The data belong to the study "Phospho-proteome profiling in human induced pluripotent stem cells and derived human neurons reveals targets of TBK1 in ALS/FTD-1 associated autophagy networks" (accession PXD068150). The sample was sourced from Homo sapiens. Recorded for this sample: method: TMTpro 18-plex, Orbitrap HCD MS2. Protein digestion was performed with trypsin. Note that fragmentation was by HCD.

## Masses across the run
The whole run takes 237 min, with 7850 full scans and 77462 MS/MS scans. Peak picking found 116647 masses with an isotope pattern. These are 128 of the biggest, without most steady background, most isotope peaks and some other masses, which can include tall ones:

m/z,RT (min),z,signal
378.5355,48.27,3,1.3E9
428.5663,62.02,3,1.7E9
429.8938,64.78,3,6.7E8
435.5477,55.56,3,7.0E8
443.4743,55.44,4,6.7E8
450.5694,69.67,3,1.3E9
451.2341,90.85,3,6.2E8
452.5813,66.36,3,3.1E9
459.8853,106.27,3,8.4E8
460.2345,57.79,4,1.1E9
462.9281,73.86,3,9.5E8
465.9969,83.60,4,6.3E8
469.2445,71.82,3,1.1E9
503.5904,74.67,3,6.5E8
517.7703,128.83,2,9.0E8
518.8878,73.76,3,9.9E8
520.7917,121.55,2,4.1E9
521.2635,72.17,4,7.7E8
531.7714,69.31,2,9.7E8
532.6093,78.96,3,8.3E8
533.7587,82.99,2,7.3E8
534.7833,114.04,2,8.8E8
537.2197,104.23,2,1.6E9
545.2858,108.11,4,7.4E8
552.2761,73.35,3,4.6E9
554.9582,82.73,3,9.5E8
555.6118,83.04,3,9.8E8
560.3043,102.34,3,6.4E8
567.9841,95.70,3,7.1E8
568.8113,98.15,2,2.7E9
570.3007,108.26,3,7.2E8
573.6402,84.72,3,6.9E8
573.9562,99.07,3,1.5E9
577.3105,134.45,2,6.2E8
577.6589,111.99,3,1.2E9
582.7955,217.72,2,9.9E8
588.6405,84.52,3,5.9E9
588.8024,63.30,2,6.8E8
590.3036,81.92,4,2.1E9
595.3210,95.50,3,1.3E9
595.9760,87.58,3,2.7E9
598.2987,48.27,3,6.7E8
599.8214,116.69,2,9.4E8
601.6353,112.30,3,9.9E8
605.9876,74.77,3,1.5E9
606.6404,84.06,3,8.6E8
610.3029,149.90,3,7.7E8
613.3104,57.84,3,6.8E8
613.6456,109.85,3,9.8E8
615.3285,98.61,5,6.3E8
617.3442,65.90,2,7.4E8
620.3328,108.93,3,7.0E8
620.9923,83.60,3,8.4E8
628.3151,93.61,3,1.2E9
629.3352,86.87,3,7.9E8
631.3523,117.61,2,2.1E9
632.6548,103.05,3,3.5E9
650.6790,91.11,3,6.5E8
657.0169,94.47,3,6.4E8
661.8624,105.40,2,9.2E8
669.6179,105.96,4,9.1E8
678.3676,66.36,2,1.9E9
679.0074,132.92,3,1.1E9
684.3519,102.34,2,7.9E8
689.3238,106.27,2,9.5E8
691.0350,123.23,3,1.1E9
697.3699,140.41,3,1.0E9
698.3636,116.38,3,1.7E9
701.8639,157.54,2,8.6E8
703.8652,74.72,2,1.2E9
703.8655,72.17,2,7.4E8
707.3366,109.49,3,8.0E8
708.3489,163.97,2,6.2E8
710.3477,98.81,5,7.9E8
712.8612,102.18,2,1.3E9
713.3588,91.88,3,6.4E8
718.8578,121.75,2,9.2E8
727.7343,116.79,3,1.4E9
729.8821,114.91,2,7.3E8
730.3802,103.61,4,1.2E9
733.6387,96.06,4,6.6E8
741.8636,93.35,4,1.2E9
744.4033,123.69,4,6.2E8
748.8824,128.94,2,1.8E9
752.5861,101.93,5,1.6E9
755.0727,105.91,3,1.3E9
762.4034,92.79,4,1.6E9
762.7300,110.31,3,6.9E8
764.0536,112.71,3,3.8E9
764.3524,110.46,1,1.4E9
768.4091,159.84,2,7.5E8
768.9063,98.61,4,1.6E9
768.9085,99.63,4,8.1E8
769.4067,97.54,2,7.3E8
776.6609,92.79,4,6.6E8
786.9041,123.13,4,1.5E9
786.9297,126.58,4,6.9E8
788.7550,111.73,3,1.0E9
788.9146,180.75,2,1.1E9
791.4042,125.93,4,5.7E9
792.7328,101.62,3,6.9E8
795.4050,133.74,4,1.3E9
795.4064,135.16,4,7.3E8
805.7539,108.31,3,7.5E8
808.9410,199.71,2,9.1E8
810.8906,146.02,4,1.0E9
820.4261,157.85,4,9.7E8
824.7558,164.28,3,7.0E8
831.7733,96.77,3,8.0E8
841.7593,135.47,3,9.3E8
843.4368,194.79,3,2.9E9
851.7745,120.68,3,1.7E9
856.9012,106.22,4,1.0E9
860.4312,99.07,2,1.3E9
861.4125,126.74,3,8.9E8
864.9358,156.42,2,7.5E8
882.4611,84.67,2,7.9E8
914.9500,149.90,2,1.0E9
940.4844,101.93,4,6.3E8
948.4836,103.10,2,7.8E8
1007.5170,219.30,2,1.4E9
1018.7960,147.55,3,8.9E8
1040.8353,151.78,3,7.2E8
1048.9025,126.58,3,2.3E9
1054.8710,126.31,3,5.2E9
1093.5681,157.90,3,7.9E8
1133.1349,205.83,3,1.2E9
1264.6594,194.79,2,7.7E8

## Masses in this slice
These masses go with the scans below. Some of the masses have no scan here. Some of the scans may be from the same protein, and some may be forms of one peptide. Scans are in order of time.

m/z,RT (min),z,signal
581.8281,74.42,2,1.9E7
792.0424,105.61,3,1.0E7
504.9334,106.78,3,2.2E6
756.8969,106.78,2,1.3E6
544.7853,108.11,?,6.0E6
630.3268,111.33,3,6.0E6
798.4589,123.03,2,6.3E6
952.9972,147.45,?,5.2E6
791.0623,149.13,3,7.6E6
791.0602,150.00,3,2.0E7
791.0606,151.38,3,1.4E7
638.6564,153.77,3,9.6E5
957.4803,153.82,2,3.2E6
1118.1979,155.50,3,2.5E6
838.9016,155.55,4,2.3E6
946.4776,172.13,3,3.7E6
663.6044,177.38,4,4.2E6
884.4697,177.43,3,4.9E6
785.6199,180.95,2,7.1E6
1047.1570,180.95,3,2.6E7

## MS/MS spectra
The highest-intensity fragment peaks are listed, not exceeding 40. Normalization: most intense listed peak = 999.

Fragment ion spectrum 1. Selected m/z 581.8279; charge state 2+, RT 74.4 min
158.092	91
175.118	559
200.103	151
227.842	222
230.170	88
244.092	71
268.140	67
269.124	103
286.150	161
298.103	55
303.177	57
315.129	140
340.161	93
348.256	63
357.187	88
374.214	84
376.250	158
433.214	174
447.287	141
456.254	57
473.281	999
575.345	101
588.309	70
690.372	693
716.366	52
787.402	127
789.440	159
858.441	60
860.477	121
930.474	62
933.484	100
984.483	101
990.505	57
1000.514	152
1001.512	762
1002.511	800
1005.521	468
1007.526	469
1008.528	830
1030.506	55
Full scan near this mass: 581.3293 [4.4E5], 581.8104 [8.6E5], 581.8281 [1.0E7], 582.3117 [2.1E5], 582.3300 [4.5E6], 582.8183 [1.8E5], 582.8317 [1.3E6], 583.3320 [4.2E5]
Proposed sequence: [+304.2071]-AAQDVAQR, probability 99%
Protein: Small ribosomal subunit protein uS11 (RPS14, P62263)
Annotation: 158.092: y1-NH3, 175.118: y1, 200.103: int(AQ), 244.092: int(QD), 286.150: y2-NH3, 303.177: y2, 315.129: int(AQD), 348.256: a1, 357.187: y3-NH3, 374.214: y3, 376.250: b1, 447.287: b2, 456.254: y4-NH3, 473.281: y4, 575.345: b3, 588.309: y5, 690.372: b4, 716.366: y6, 787.402: y7, 789.440: b5, 860.477: b6

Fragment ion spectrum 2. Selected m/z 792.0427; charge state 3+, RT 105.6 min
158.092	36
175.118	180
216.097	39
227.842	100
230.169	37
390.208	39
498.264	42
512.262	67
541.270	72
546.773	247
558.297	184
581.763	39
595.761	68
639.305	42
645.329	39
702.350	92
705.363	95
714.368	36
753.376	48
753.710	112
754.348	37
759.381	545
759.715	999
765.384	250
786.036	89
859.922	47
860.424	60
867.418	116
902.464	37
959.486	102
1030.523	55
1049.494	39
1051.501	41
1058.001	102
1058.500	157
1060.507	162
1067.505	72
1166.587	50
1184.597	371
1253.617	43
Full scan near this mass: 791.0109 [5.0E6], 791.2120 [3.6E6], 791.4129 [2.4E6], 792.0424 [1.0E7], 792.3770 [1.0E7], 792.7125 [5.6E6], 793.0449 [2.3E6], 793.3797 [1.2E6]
Proposed sequence: [+304.2071]-SC[+57.0215]SIDRS[+79.9663]PGAGSLGSPASQR, probability 99%
Protein: LIM domain kinase 1 (LIMK1, P53667)
Annotation: 158.092: y1-NH3, 175.118: y1, 216.097: int(SQ), 390.208: y3, 512.262: b6++, 541.270: y5-NH3, 546.773: b7-H3PO4++, 558.297: y5, 595.761: b7++, 639.305: b3, 645.329: y6, 702.350: y7, 705.363: y15-H3PO4++, 754.348: y15++, 759.381: precursor-H3PO4+++, 759.715: precursor-H3PO4+++ M+1, 786.036: precursor-H2O+++, 859.922: b15-H3PO4++, 860.424: b15-H3PO4++ M+1, 867.418: b5, 902.464: y9, 959.486: y10, 1030.523: y11, 1166.587: y13-H2O, 1184.597: y13, 1253.617: y14-H3PO4

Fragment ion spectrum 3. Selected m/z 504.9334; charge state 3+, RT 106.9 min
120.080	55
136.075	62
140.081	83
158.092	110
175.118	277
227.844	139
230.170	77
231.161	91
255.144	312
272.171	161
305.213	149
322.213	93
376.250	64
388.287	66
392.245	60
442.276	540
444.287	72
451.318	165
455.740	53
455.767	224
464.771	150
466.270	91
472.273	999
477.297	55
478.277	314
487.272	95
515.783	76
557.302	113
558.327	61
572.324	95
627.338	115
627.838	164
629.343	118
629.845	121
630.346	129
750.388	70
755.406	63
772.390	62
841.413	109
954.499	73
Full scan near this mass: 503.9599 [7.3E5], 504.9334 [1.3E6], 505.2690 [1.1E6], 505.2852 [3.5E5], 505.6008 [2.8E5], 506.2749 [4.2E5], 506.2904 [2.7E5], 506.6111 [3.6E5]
Proposed sequence: [+304.2071]-RLS[+79.9663]NTDGLPR, probability 98%
Protein: Alpha-mannosidase 2C1 (MAN2C1, Q9NTJ4)
Annotation: 158.092: y1-NH3, 175.118: y1, 231.161: b1++, 255.144: y2-NH3, 272.171: y2, 305.213: cleaved tag, 322.213: b3-H3PO4++, 442.276: y4, 472.273: precursor-H3PO4+++, 487.272: b6-H3PO4++, 515.783: b7-H3PO4++, 557.302: y5, 572.324: b8-H3PO4++, 772.390: y7, 841.413: y8-H3PO4, 954.499: y9-H3PO4

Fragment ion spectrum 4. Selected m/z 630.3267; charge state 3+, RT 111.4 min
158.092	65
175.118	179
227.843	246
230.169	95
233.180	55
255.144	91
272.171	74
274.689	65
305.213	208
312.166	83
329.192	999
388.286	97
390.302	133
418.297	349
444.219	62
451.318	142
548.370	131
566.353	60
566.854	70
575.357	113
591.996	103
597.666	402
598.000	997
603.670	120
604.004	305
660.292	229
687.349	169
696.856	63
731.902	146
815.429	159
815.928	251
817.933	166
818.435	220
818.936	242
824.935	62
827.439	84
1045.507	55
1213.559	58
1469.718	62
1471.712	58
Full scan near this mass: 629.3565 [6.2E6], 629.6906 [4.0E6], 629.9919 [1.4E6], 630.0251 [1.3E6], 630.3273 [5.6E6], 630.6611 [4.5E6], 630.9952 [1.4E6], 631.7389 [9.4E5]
Proposed sequence: [+304.2071]-LPK[+304.2071]S[+79.9663]DSEDGPR, probability 98%
Protein: Sodium channel protein type 5 subunit alpha (SCN5A, Q14524)
Annotation: 158.092: y1-NH3, 175.118: y1, 255.144: y2-NH3, 272.171: y2, 305.213: cleaved tag, 312.166: y3-NH3, 329.192: y3, 390.302: a1, 418.297: b1, 444.219: y4, 566.353: b5-H3PO4++, 566.854: b5-H3PO4++ M+1, 597.666: precursor-H3PO4+++, 660.292: y6, 687.349: y10-H3PO4++, 731.902: b8-H3PO4++

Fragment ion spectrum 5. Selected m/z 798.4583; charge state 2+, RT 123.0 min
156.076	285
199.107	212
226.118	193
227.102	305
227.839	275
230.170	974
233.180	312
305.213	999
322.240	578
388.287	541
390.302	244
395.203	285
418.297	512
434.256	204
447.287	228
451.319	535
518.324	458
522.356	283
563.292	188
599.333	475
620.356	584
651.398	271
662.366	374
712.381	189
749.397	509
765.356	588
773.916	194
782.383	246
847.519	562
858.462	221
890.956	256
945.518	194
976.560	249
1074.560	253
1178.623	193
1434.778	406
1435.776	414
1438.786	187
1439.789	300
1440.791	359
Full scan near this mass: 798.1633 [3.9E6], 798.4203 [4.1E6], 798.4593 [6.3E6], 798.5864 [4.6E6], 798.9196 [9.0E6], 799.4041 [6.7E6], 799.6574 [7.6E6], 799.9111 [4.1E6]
Proposed sequence: [+304.2071]-LSDEPVEAK[+304.2071], probability 99%
Protein: Ribonuclease H2 subunit B (RNASEH2B, Q5TBB1)
Annotation: 305.213: cleaved tag, 390.302: a1, 418.297: b1, 451.319: y1, 522.356: y2, 620.356: b3, 651.398: y3, 749.397: b4, 847.519: y5, 945.518: b6, 976.560: y6, 1074.560: b7, 1178.623: y8

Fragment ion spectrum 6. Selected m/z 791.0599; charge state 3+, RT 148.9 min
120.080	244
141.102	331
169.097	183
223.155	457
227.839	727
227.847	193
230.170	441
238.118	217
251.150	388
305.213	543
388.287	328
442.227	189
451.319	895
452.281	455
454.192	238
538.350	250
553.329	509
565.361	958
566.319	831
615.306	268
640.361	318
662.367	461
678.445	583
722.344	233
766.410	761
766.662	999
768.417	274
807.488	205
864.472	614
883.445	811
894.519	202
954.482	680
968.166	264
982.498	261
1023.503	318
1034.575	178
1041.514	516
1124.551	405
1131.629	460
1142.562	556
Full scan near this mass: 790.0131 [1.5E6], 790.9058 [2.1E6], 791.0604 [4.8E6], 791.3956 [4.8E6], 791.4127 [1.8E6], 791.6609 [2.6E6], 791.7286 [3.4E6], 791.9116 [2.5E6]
Proposed sequence: [+304.2071]-FTSQDASTPAS[+79.9663]SELNK[+304.2071], probability 95%
Protein: Claspin (CLSPN, Q9HAW4)
Annotation: 120.080: imm(F), 141.102: int(PA-CO), 169.097: int(PA), 305.213: cleaved tag, 451.319: y1, 452.281: b1, 553.329: b2, 565.361: y2, 566.319: y8-H3PO4++, 615.306: y8++, 640.361: b3, 678.445: y3, 768.417: b4, 807.488: y4, 883.445: b5, 894.519: y5, 954.482: b6, 1023.503: b7-H2O, 1034.575: y7-H3PO4, 1041.514: b7, 1124.551: b8-H2O, 1131.629: y8-H3PO4, 1142.562: b8

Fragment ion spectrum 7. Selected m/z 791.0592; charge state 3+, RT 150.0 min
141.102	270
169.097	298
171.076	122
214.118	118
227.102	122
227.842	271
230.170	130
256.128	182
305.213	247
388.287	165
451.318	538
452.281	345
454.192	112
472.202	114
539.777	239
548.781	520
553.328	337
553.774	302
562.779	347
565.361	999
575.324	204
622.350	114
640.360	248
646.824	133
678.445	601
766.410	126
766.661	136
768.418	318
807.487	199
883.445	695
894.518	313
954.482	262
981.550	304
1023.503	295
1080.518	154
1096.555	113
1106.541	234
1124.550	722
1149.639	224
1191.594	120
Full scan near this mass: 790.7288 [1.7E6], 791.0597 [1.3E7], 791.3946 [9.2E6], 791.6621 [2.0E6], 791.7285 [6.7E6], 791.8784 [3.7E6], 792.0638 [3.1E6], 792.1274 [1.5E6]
The same precursor as scan 6. A modification may sit on another residue here, which would move the fragments between the two sites. The peaks in common include scan 6's b4, b5, b6, y1, y2, y3, y4 and y5.
Proposed sequence: [+304.2071]-FTSQDAS[+79.9663]TPASSELNK[+304.2071], probability 75%; or [+304.2071]-FTSQDAST[+79.9663]PASSELNK[+304.2071], probability 20%
Too few site-determining ions to place the modification firmly.
Protein: Claspin (CLSPN, Q9HAW4)
Annotation (best match): 141.102: int(PA-CO), 169.097: int(PA), 256.128: int(PAS), 305.213: cleaved tag, 451.318: y1, 452.281: b1, 472.202: int(PASSE), 553.328: b2, 565.361: y2, 575.324: y8++, 622.350: b3-H2O, 640.360: b3, 678.445: y3, 768.418: b4, 807.487: y4, 883.445: b5, 894.518: y5, 954.482: b6, 981.550: y6, 1023.503: b7-H3PO4, 1124.550: b8-H3PO4, 1149.639: y8

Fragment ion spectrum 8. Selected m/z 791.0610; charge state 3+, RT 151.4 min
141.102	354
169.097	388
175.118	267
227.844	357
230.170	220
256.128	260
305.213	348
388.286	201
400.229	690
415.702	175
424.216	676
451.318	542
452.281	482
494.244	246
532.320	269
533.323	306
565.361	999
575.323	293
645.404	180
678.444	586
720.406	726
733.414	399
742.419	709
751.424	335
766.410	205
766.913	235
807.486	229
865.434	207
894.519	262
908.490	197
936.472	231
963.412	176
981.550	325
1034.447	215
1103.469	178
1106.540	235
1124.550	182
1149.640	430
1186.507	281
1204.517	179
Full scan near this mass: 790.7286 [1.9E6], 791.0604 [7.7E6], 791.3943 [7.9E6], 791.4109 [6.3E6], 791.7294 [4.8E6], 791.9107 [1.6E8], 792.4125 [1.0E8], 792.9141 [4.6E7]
Same precursor as scan 6, but 2 min later. A modification may sit on another residue here, which would move the fragments between the two sites. Recurring here: scan 6's b1, y1, y2, y3, y4 and y5.
Proposed sequence: [+304.2071]-FTS[+79.9663]QDASTPASSELNK[+304.2071], probability 80%; or [+304.2071]-FT[+79.9663]SQDASTPASSELNK[+304.2071], probability 20%
Too few site-determining ions to place the modification firmly.
Protein: Claspin (CLSPN, Q9HAW4)
Annotation (best match): 141.102: int(PA-CO), 169.097: int(PA), 256.128: int(PAS), 305.213: cleaved tag, 451.318: y1, 452.281: b1, 565.361: y2, 575.323: y8++, 678.444: y3, 807.486: y4, 865.434: b5-H3PO4, 894.519: y5, 936.472: b6-H3PO4, 963.412: b5, 981.550: y6, 1034.447: b6, 1103.469: b7-H2O, 1124.550: b8-H3PO4, 1149.640: y8, 1204.517: b8-H2O

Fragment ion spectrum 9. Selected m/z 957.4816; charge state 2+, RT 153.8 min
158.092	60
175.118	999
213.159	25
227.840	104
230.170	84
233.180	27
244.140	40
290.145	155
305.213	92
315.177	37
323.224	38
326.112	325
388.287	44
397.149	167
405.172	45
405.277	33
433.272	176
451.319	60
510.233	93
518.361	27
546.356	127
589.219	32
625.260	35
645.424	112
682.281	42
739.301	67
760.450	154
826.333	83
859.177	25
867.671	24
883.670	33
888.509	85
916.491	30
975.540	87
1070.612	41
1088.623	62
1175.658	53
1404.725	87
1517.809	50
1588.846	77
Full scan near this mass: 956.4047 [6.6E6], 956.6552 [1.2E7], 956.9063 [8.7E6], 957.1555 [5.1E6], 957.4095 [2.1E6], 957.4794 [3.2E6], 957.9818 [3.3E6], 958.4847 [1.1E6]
Proposed sequence: [+304.2071]-QIVDQSLSGGDLAC[+47.9847]R, probability 90%
Protein: BEN domain-containing protein 3 (BEND3, Q5T5X7)
Annotation: 158.092: y1-NH3, 175.118: y1, 213.159: int(IV), 305.213: cleaved tag, 326.112: y2, 397.149: y3, 405.277: a1, 433.272: b1, 510.233: y4, 518.361: a2, 546.356: b2, 625.260: y5, 645.424: b3, 682.281: y6, 739.301: y7, 760.450: b4, 826.333: y8, 888.509: b5, 975.540: b6, 1070.612: b7-H2O, 1088.623: b7, 1175.658: b8, 1404.725: b11, 1517.809: b12, 1588.846: b13

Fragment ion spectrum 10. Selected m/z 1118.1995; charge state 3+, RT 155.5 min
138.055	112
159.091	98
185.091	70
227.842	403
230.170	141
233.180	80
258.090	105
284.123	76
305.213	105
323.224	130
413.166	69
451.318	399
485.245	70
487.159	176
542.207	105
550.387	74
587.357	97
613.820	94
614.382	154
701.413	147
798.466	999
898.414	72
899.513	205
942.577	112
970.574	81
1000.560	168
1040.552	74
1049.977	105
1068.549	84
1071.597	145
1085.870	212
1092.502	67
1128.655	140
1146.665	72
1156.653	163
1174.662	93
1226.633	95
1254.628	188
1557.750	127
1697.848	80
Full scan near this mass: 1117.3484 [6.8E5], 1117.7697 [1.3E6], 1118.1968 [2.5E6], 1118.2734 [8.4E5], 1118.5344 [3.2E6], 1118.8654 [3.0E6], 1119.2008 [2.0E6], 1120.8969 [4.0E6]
Proposed sequence: [+304.2071]-GRS[+79.9663]LGNVWPGEEEPC[+57.0215]NDATTPSYK[+304.2071], probability 99%
Protein: BEN domain-containing protein 3 (BEND3, Q5T5X7)
Annotation: 159.091: imm(W), 185.091: int(PS), 258.090: int(PC[+57.0215]), 284.123: int(PGE), 305.213: cleaved tag, 413.166: int(PGEE), 451.318: y1, 485.245: b6++, 487.159: int(PC[+57.0215]ND), 542.207: int(PGEEE), 587.357: b3-H3PO4, 614.382: y2, 701.413: y3, 798.466: y4, 898.414: b13++, 899.513: y5, 970.574: b7-H3PO4, 1000.560: y6, 1040.552: a7, 1049.977: y16++, 1068.549: b7, 1071.597: y7, 1092.502: b17-H3PO4++, 1156.653: b8-H3PO4, 1226.633: a8, 1254.628: b8, 1557.750: y11, 1697.848: b13-H3PO4

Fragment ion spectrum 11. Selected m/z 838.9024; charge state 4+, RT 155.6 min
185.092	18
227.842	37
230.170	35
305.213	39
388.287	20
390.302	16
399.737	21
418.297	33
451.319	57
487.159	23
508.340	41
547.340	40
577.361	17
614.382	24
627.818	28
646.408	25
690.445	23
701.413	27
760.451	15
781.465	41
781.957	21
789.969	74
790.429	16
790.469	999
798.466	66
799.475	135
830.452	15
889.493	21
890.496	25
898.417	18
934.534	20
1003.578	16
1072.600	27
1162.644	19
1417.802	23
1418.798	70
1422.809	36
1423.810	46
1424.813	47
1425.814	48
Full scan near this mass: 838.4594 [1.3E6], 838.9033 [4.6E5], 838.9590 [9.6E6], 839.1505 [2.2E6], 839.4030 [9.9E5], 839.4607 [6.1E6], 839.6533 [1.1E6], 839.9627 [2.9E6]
Proposed sequence: [+304.2071]-GRS[+79.9663]LGNVWPGEEEPC[+57.0215]NDATTPSYK[+304.2071], probability 40%; or [+304.2071]-GRSLGNVWPGEEEPC[+57.0215]NDATT[+79.9663]PSYK[+304.2071], probability 40%; or [+304.2071]-GRSLGNVWPGEEEPC[+57.0215]NDAT[+79.9663]TPSYK[+304.2071], probability 10%
Too few site-determining ions to place the modification firmly.
Protein: BEN domain-containing protein 3 (BEND3, Q5T5X7)
Annotation (best match): 305.213: cleaved tag, 399.737: y4++, 451.319: y1, 614.382: y2, 627.818: b8++, 701.413: y3, 798.466: y4, 898.417: b13++

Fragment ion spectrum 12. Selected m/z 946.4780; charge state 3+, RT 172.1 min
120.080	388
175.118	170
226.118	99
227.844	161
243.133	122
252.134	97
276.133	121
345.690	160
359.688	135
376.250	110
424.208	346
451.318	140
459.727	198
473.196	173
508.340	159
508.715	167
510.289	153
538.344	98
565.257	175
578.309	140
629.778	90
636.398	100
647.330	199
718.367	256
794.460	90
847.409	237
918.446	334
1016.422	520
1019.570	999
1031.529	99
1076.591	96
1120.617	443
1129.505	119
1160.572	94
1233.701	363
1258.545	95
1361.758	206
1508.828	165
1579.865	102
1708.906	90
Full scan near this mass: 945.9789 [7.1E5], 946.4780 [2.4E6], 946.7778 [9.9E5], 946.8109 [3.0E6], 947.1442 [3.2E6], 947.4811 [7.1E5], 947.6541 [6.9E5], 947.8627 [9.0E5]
Proposed sequence: [+304.2071]-ASDS[+79.9663]AEAIEAFQLTPQQQHLIR, probability 98%
Protein: E3 ubiquitin-protein ligase UHRF2 (UHRF2, Q96PU4)
Annotation: 120.080: imm(F), 175.118: y1, 226.118: int(PQ), 243.133: int(IE), 276.133: int(FQ), 376.250: b1, 510.289: y8++, 538.344: y4, 578.309: b3, 647.330: b4-H3PO4, 718.367: b5-H3PO4, 794.460: y6, 847.409: b6-H3PO4, 918.446: b7-H3PO4, 1016.422: b7, 1019.570: y8, 1031.529: b8-H3PO4, 1120.617: y9, 1129.505: b8, 1160.572: b9-H3PO4, 1233.701: y10, 1258.545: b9, 1361.758: y11, 1508.828: y12, 1579.865: y13, 1708.906: y14

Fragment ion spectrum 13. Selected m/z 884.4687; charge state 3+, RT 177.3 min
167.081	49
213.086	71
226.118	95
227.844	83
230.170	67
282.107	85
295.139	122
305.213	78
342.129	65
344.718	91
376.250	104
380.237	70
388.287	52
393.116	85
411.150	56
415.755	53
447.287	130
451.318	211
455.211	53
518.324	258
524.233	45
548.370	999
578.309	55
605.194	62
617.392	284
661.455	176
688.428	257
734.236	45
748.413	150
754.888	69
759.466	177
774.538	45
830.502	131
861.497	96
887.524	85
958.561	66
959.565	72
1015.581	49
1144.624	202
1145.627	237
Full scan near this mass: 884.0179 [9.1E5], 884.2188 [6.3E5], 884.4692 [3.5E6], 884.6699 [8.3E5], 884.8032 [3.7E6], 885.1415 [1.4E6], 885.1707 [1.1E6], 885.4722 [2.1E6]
Proposed sequence: [+304.2071]-AAAVAAAGAGEPQS[+79.9663]PDELLPK[+304.2071], probability 99%
Protein: Mitochondrial import receptor subunit TOM22 homolog (TOMM22, Q9NS69)
Annotation: 213.086: int(PD), 226.118: int(PQ), 305.213: cleaved tag, 342.129: int(PDE), 376.250: b1, 393.116: int(PQS[+79.9663]), 447.287: b2, 451.318: y1, 455.211: int(PDEL), 518.324: b3, 548.370: y2, 605.194: int(PQS[+79.9663]PD), 617.392: b4, 661.455: y3, 688.428: b5, 734.236: int(PQS[+79.9663]PDE), 759.466: b6, 774.538: y4, 830.502: b7, 887.524: b8, 958.561: b9, 959.565: b9 M+1, 1015.581: b10, 1144.624: b11, 1145.627: b11 M+1

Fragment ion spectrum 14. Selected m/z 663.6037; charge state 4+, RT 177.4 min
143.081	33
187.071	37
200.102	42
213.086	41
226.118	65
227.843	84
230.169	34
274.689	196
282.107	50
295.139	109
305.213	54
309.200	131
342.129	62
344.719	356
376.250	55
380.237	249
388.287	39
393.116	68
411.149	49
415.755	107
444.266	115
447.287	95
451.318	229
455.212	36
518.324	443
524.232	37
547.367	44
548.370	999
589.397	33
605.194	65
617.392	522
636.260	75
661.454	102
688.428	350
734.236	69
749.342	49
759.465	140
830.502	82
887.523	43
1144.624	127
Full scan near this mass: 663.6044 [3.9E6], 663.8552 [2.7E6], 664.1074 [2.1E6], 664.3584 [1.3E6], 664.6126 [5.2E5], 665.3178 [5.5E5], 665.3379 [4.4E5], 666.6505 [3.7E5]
Same neutral mass as scan 13, at another charge and at about the same time. Shared peaks include that scan's b5, b6, b7, b8, b11, y1, y2 and y3.
Proposed sequence: [+304.2071]-AAAVAAAGAGEPQS[+79.9663]PDELLPK[+304.2071], probability 99%
Protein: Mitochondrial import receptor subunit TOM22 homolog (TOMM22, Q9NS69)
Annotation: 143.081: int(AA), 187.071: int(GE), 200.102: int(AAG), 213.086: int(PD), 226.118: int(PQ), 274.689: y2++, 305.213: cleaved tag, 342.129: int(PDE), 376.250: b1, 393.116: int(PQS[+79.9663]), 447.287: b2, 451.318: y1, 455.212: int(PDEL), 518.324: b3, 548.370: y2, 589.397: a4, 605.194: int(PQS[+79.9663]PD), 617.392: b4, 661.454: y3, 688.428: b5, 734.236: int(PQS[+79.9663]PDE), 759.465: b6, 830.502: b7, 887.523: b8, 1144.624: b11

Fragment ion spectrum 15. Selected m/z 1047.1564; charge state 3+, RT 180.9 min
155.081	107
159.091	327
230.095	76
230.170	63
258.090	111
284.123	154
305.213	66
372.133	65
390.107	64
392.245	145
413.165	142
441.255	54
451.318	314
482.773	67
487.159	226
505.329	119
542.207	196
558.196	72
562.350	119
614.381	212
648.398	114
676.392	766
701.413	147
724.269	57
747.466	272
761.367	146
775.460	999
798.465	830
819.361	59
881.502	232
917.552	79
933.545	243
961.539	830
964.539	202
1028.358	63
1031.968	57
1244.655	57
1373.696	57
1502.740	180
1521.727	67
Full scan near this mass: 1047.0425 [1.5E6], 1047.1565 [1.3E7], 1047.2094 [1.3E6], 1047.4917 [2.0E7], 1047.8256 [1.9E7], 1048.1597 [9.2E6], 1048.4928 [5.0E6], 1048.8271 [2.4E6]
Compared with scan 10, the neutral mass is about 213.13 Da lighter. Shared peaks include that scan's y1, y2, y3 and y4.
Proposed sequence: [+304.2071]-SLGNVWPGEEEPC[+57.0215]NDATT[+79.9663]PSYK[+304.2071], probability 98%
Protein: BEN domain-containing protein 3 (BEND3, Q5T5X7)
Annotation: 155.081: int(PG), 159.091: imm(W), 230.095: int(PC[+57.0215]-CO), 258.090: int(PC[+57.0215]), 284.123: int(PGE), 305.213: cleaved tag, 372.133: int(PC[+57.0215]N), 390.107: int(C[+57.0215]ND), 392.245: b1, 413.165: int(PGEE), 441.255: y5-H3PO4++, 451.318: y1, 487.159: int(PC[+57.0215]ND), 505.329: b2, 542.207: int(PGEEE), 558.196: int(PC[+57.0215]NDA), 562.350: b3, 614.381: y2, 648.398: a4, 676.392: b4, 701.413: y3, 747.466: a5, 775.460: b5, 798.465: y4, 819.361: y11++, 881.502: y5-H3PO4, 933.545: a6, 961.539: b6, 1244.655: b9, 1373.696: b10, 1502.740: b11

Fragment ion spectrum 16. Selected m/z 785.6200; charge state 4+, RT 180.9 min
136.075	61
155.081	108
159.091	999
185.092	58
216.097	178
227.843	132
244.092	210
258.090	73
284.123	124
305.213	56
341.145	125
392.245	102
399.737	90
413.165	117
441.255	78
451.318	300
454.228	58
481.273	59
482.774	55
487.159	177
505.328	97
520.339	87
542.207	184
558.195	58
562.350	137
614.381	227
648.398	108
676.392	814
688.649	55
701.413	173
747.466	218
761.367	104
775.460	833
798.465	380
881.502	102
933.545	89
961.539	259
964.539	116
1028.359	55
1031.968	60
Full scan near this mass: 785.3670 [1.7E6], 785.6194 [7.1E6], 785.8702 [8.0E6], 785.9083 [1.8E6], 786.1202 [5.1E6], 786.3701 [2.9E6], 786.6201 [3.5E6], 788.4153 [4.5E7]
Same neutral mass as scan 15, at another charge and at about the same time. Shared peaks include that scan's b3, b4, b5, b6, y1, y2, y3 and y4.
Proposed sequence: [+304.2071]-SLGNVWPGEEEPC[+57.0215]NDATT[+79.9663]PSYK[+304.2071], probability 98%
Protein: BEN domain-containing protein 3 (BEND3, Q5T5X7)
Annotation: 136.075: imm(Y), 155.081: int(PG), 159.091: imm(W), 185.092: int(PS), 258.090: int(PC[+57.0215]), 284.123: int(PGE), 305.213: cleaved tag, 392.245: b1, 399.737: y4++, 413.165: int(PGEE), 441.255: y5-H3PO4++, 451.318: y1, 487.159: int(PC[+57.0215]ND), 505.328: b2, 542.207: int(PGEEE), 558.195: int(PC[+57.0215]NDA), 562.350: b3, 614.381: y2, 648.398: a4, 676.392: b4, 701.413: y3, 747.466: a5, 775.460: b5, 798.465: y4, 881.502: y5-H3PO4, 933.545: a6, 961.539: b6

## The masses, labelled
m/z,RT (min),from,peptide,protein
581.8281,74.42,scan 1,[+304.2071]-AAQDVAQR,RPS14
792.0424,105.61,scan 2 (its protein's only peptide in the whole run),[+304.2071]-SC[+57.0215]SIDRS[+79.9663]PGAGSLGSPASQR,LIMK1 (rests on one peptide)
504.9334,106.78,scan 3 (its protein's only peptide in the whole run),[+304.2071]-RLS[+79.9663]NTDGLPR,MAN2C1 (rests on one peptide)
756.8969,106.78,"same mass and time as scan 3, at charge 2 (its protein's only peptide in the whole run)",[+304.2071]-RLS[+79.9663]NTDGLPR,MAN2C1 (rests on one peptide)
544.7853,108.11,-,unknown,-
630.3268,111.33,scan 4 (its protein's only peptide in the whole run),[+304.2071]-LPK[+304.2071]S[+79.9663]DSEDGPR,SCN5A (rests on one peptide)
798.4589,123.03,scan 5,[+304.2071]-LSDEPVEAK[+304.2071],RNASEH2B
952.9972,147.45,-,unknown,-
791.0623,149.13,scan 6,[+304.2071]-FTSQDASTPAS[+79.9663]SELNK[+304.2071],CLSPN
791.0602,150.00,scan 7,[+304.2071]-FTSQDAS[+79.9663]TPASSELNK[+304.2071] (site uncertain),CLSPN
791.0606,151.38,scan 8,[+304.2071]-FTS[+79.9663]QDASTPASSELNK[+304.2071] (site uncertain),CLSPN
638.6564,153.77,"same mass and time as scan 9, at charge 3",[+304.2071]-QIVDQSLSGGDLAC[+47.9847]R,BEND3
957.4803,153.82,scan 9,[+304.2071]-QIVDQSLSGGDLAC[+47.9847]R,BEND3
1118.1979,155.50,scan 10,[+304.2071]-GRS[+79.9663]LGNVWPGEEEPC[+57.0215]NDATTPSYK[+304.2071],BEND3
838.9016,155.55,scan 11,[+304.2071]-GRS[+79.9663]LGNVWPGEEEPC[+57.0215]NDATTPSYK[+304.2071] (site uncertain),BEND3
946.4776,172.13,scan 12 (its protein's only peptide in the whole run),[+304.2071]-ASDS[+79.9663]AEAIEAFQLTPQQQHLIR,UHRF2 (rests on one peptide)
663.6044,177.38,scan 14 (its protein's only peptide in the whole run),[+304.2071]-AAAVAAAGAGEPQS[+79.9663]PDELLPK[+304.2071],TOMM22 (rests on one peptide)
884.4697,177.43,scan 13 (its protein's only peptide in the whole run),[+304.2071]-AAAVAAAGAGEPQS[+79.9663]PDELLPK[+304.2071],TOMM22 (rests on one peptide)
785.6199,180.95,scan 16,[+304.2071]-SLGNVWPGEEEPC[+57.0215]NDATT[+79.9663]PSYK[+304.2071],BEND3
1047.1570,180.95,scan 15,[+304.2071]-SLGNVWPGEEEPC[+57.0215]NDATT[+79.9663]PSYK[+304.2071],BEND3

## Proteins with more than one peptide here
- Scans 9, 10, 11, 15 and 16: 3 peptides of BEN domain-containing protein 3 (BEND3, Q5T5X7). These scans cover residues 105-128 and 255-269 of its 828 residues.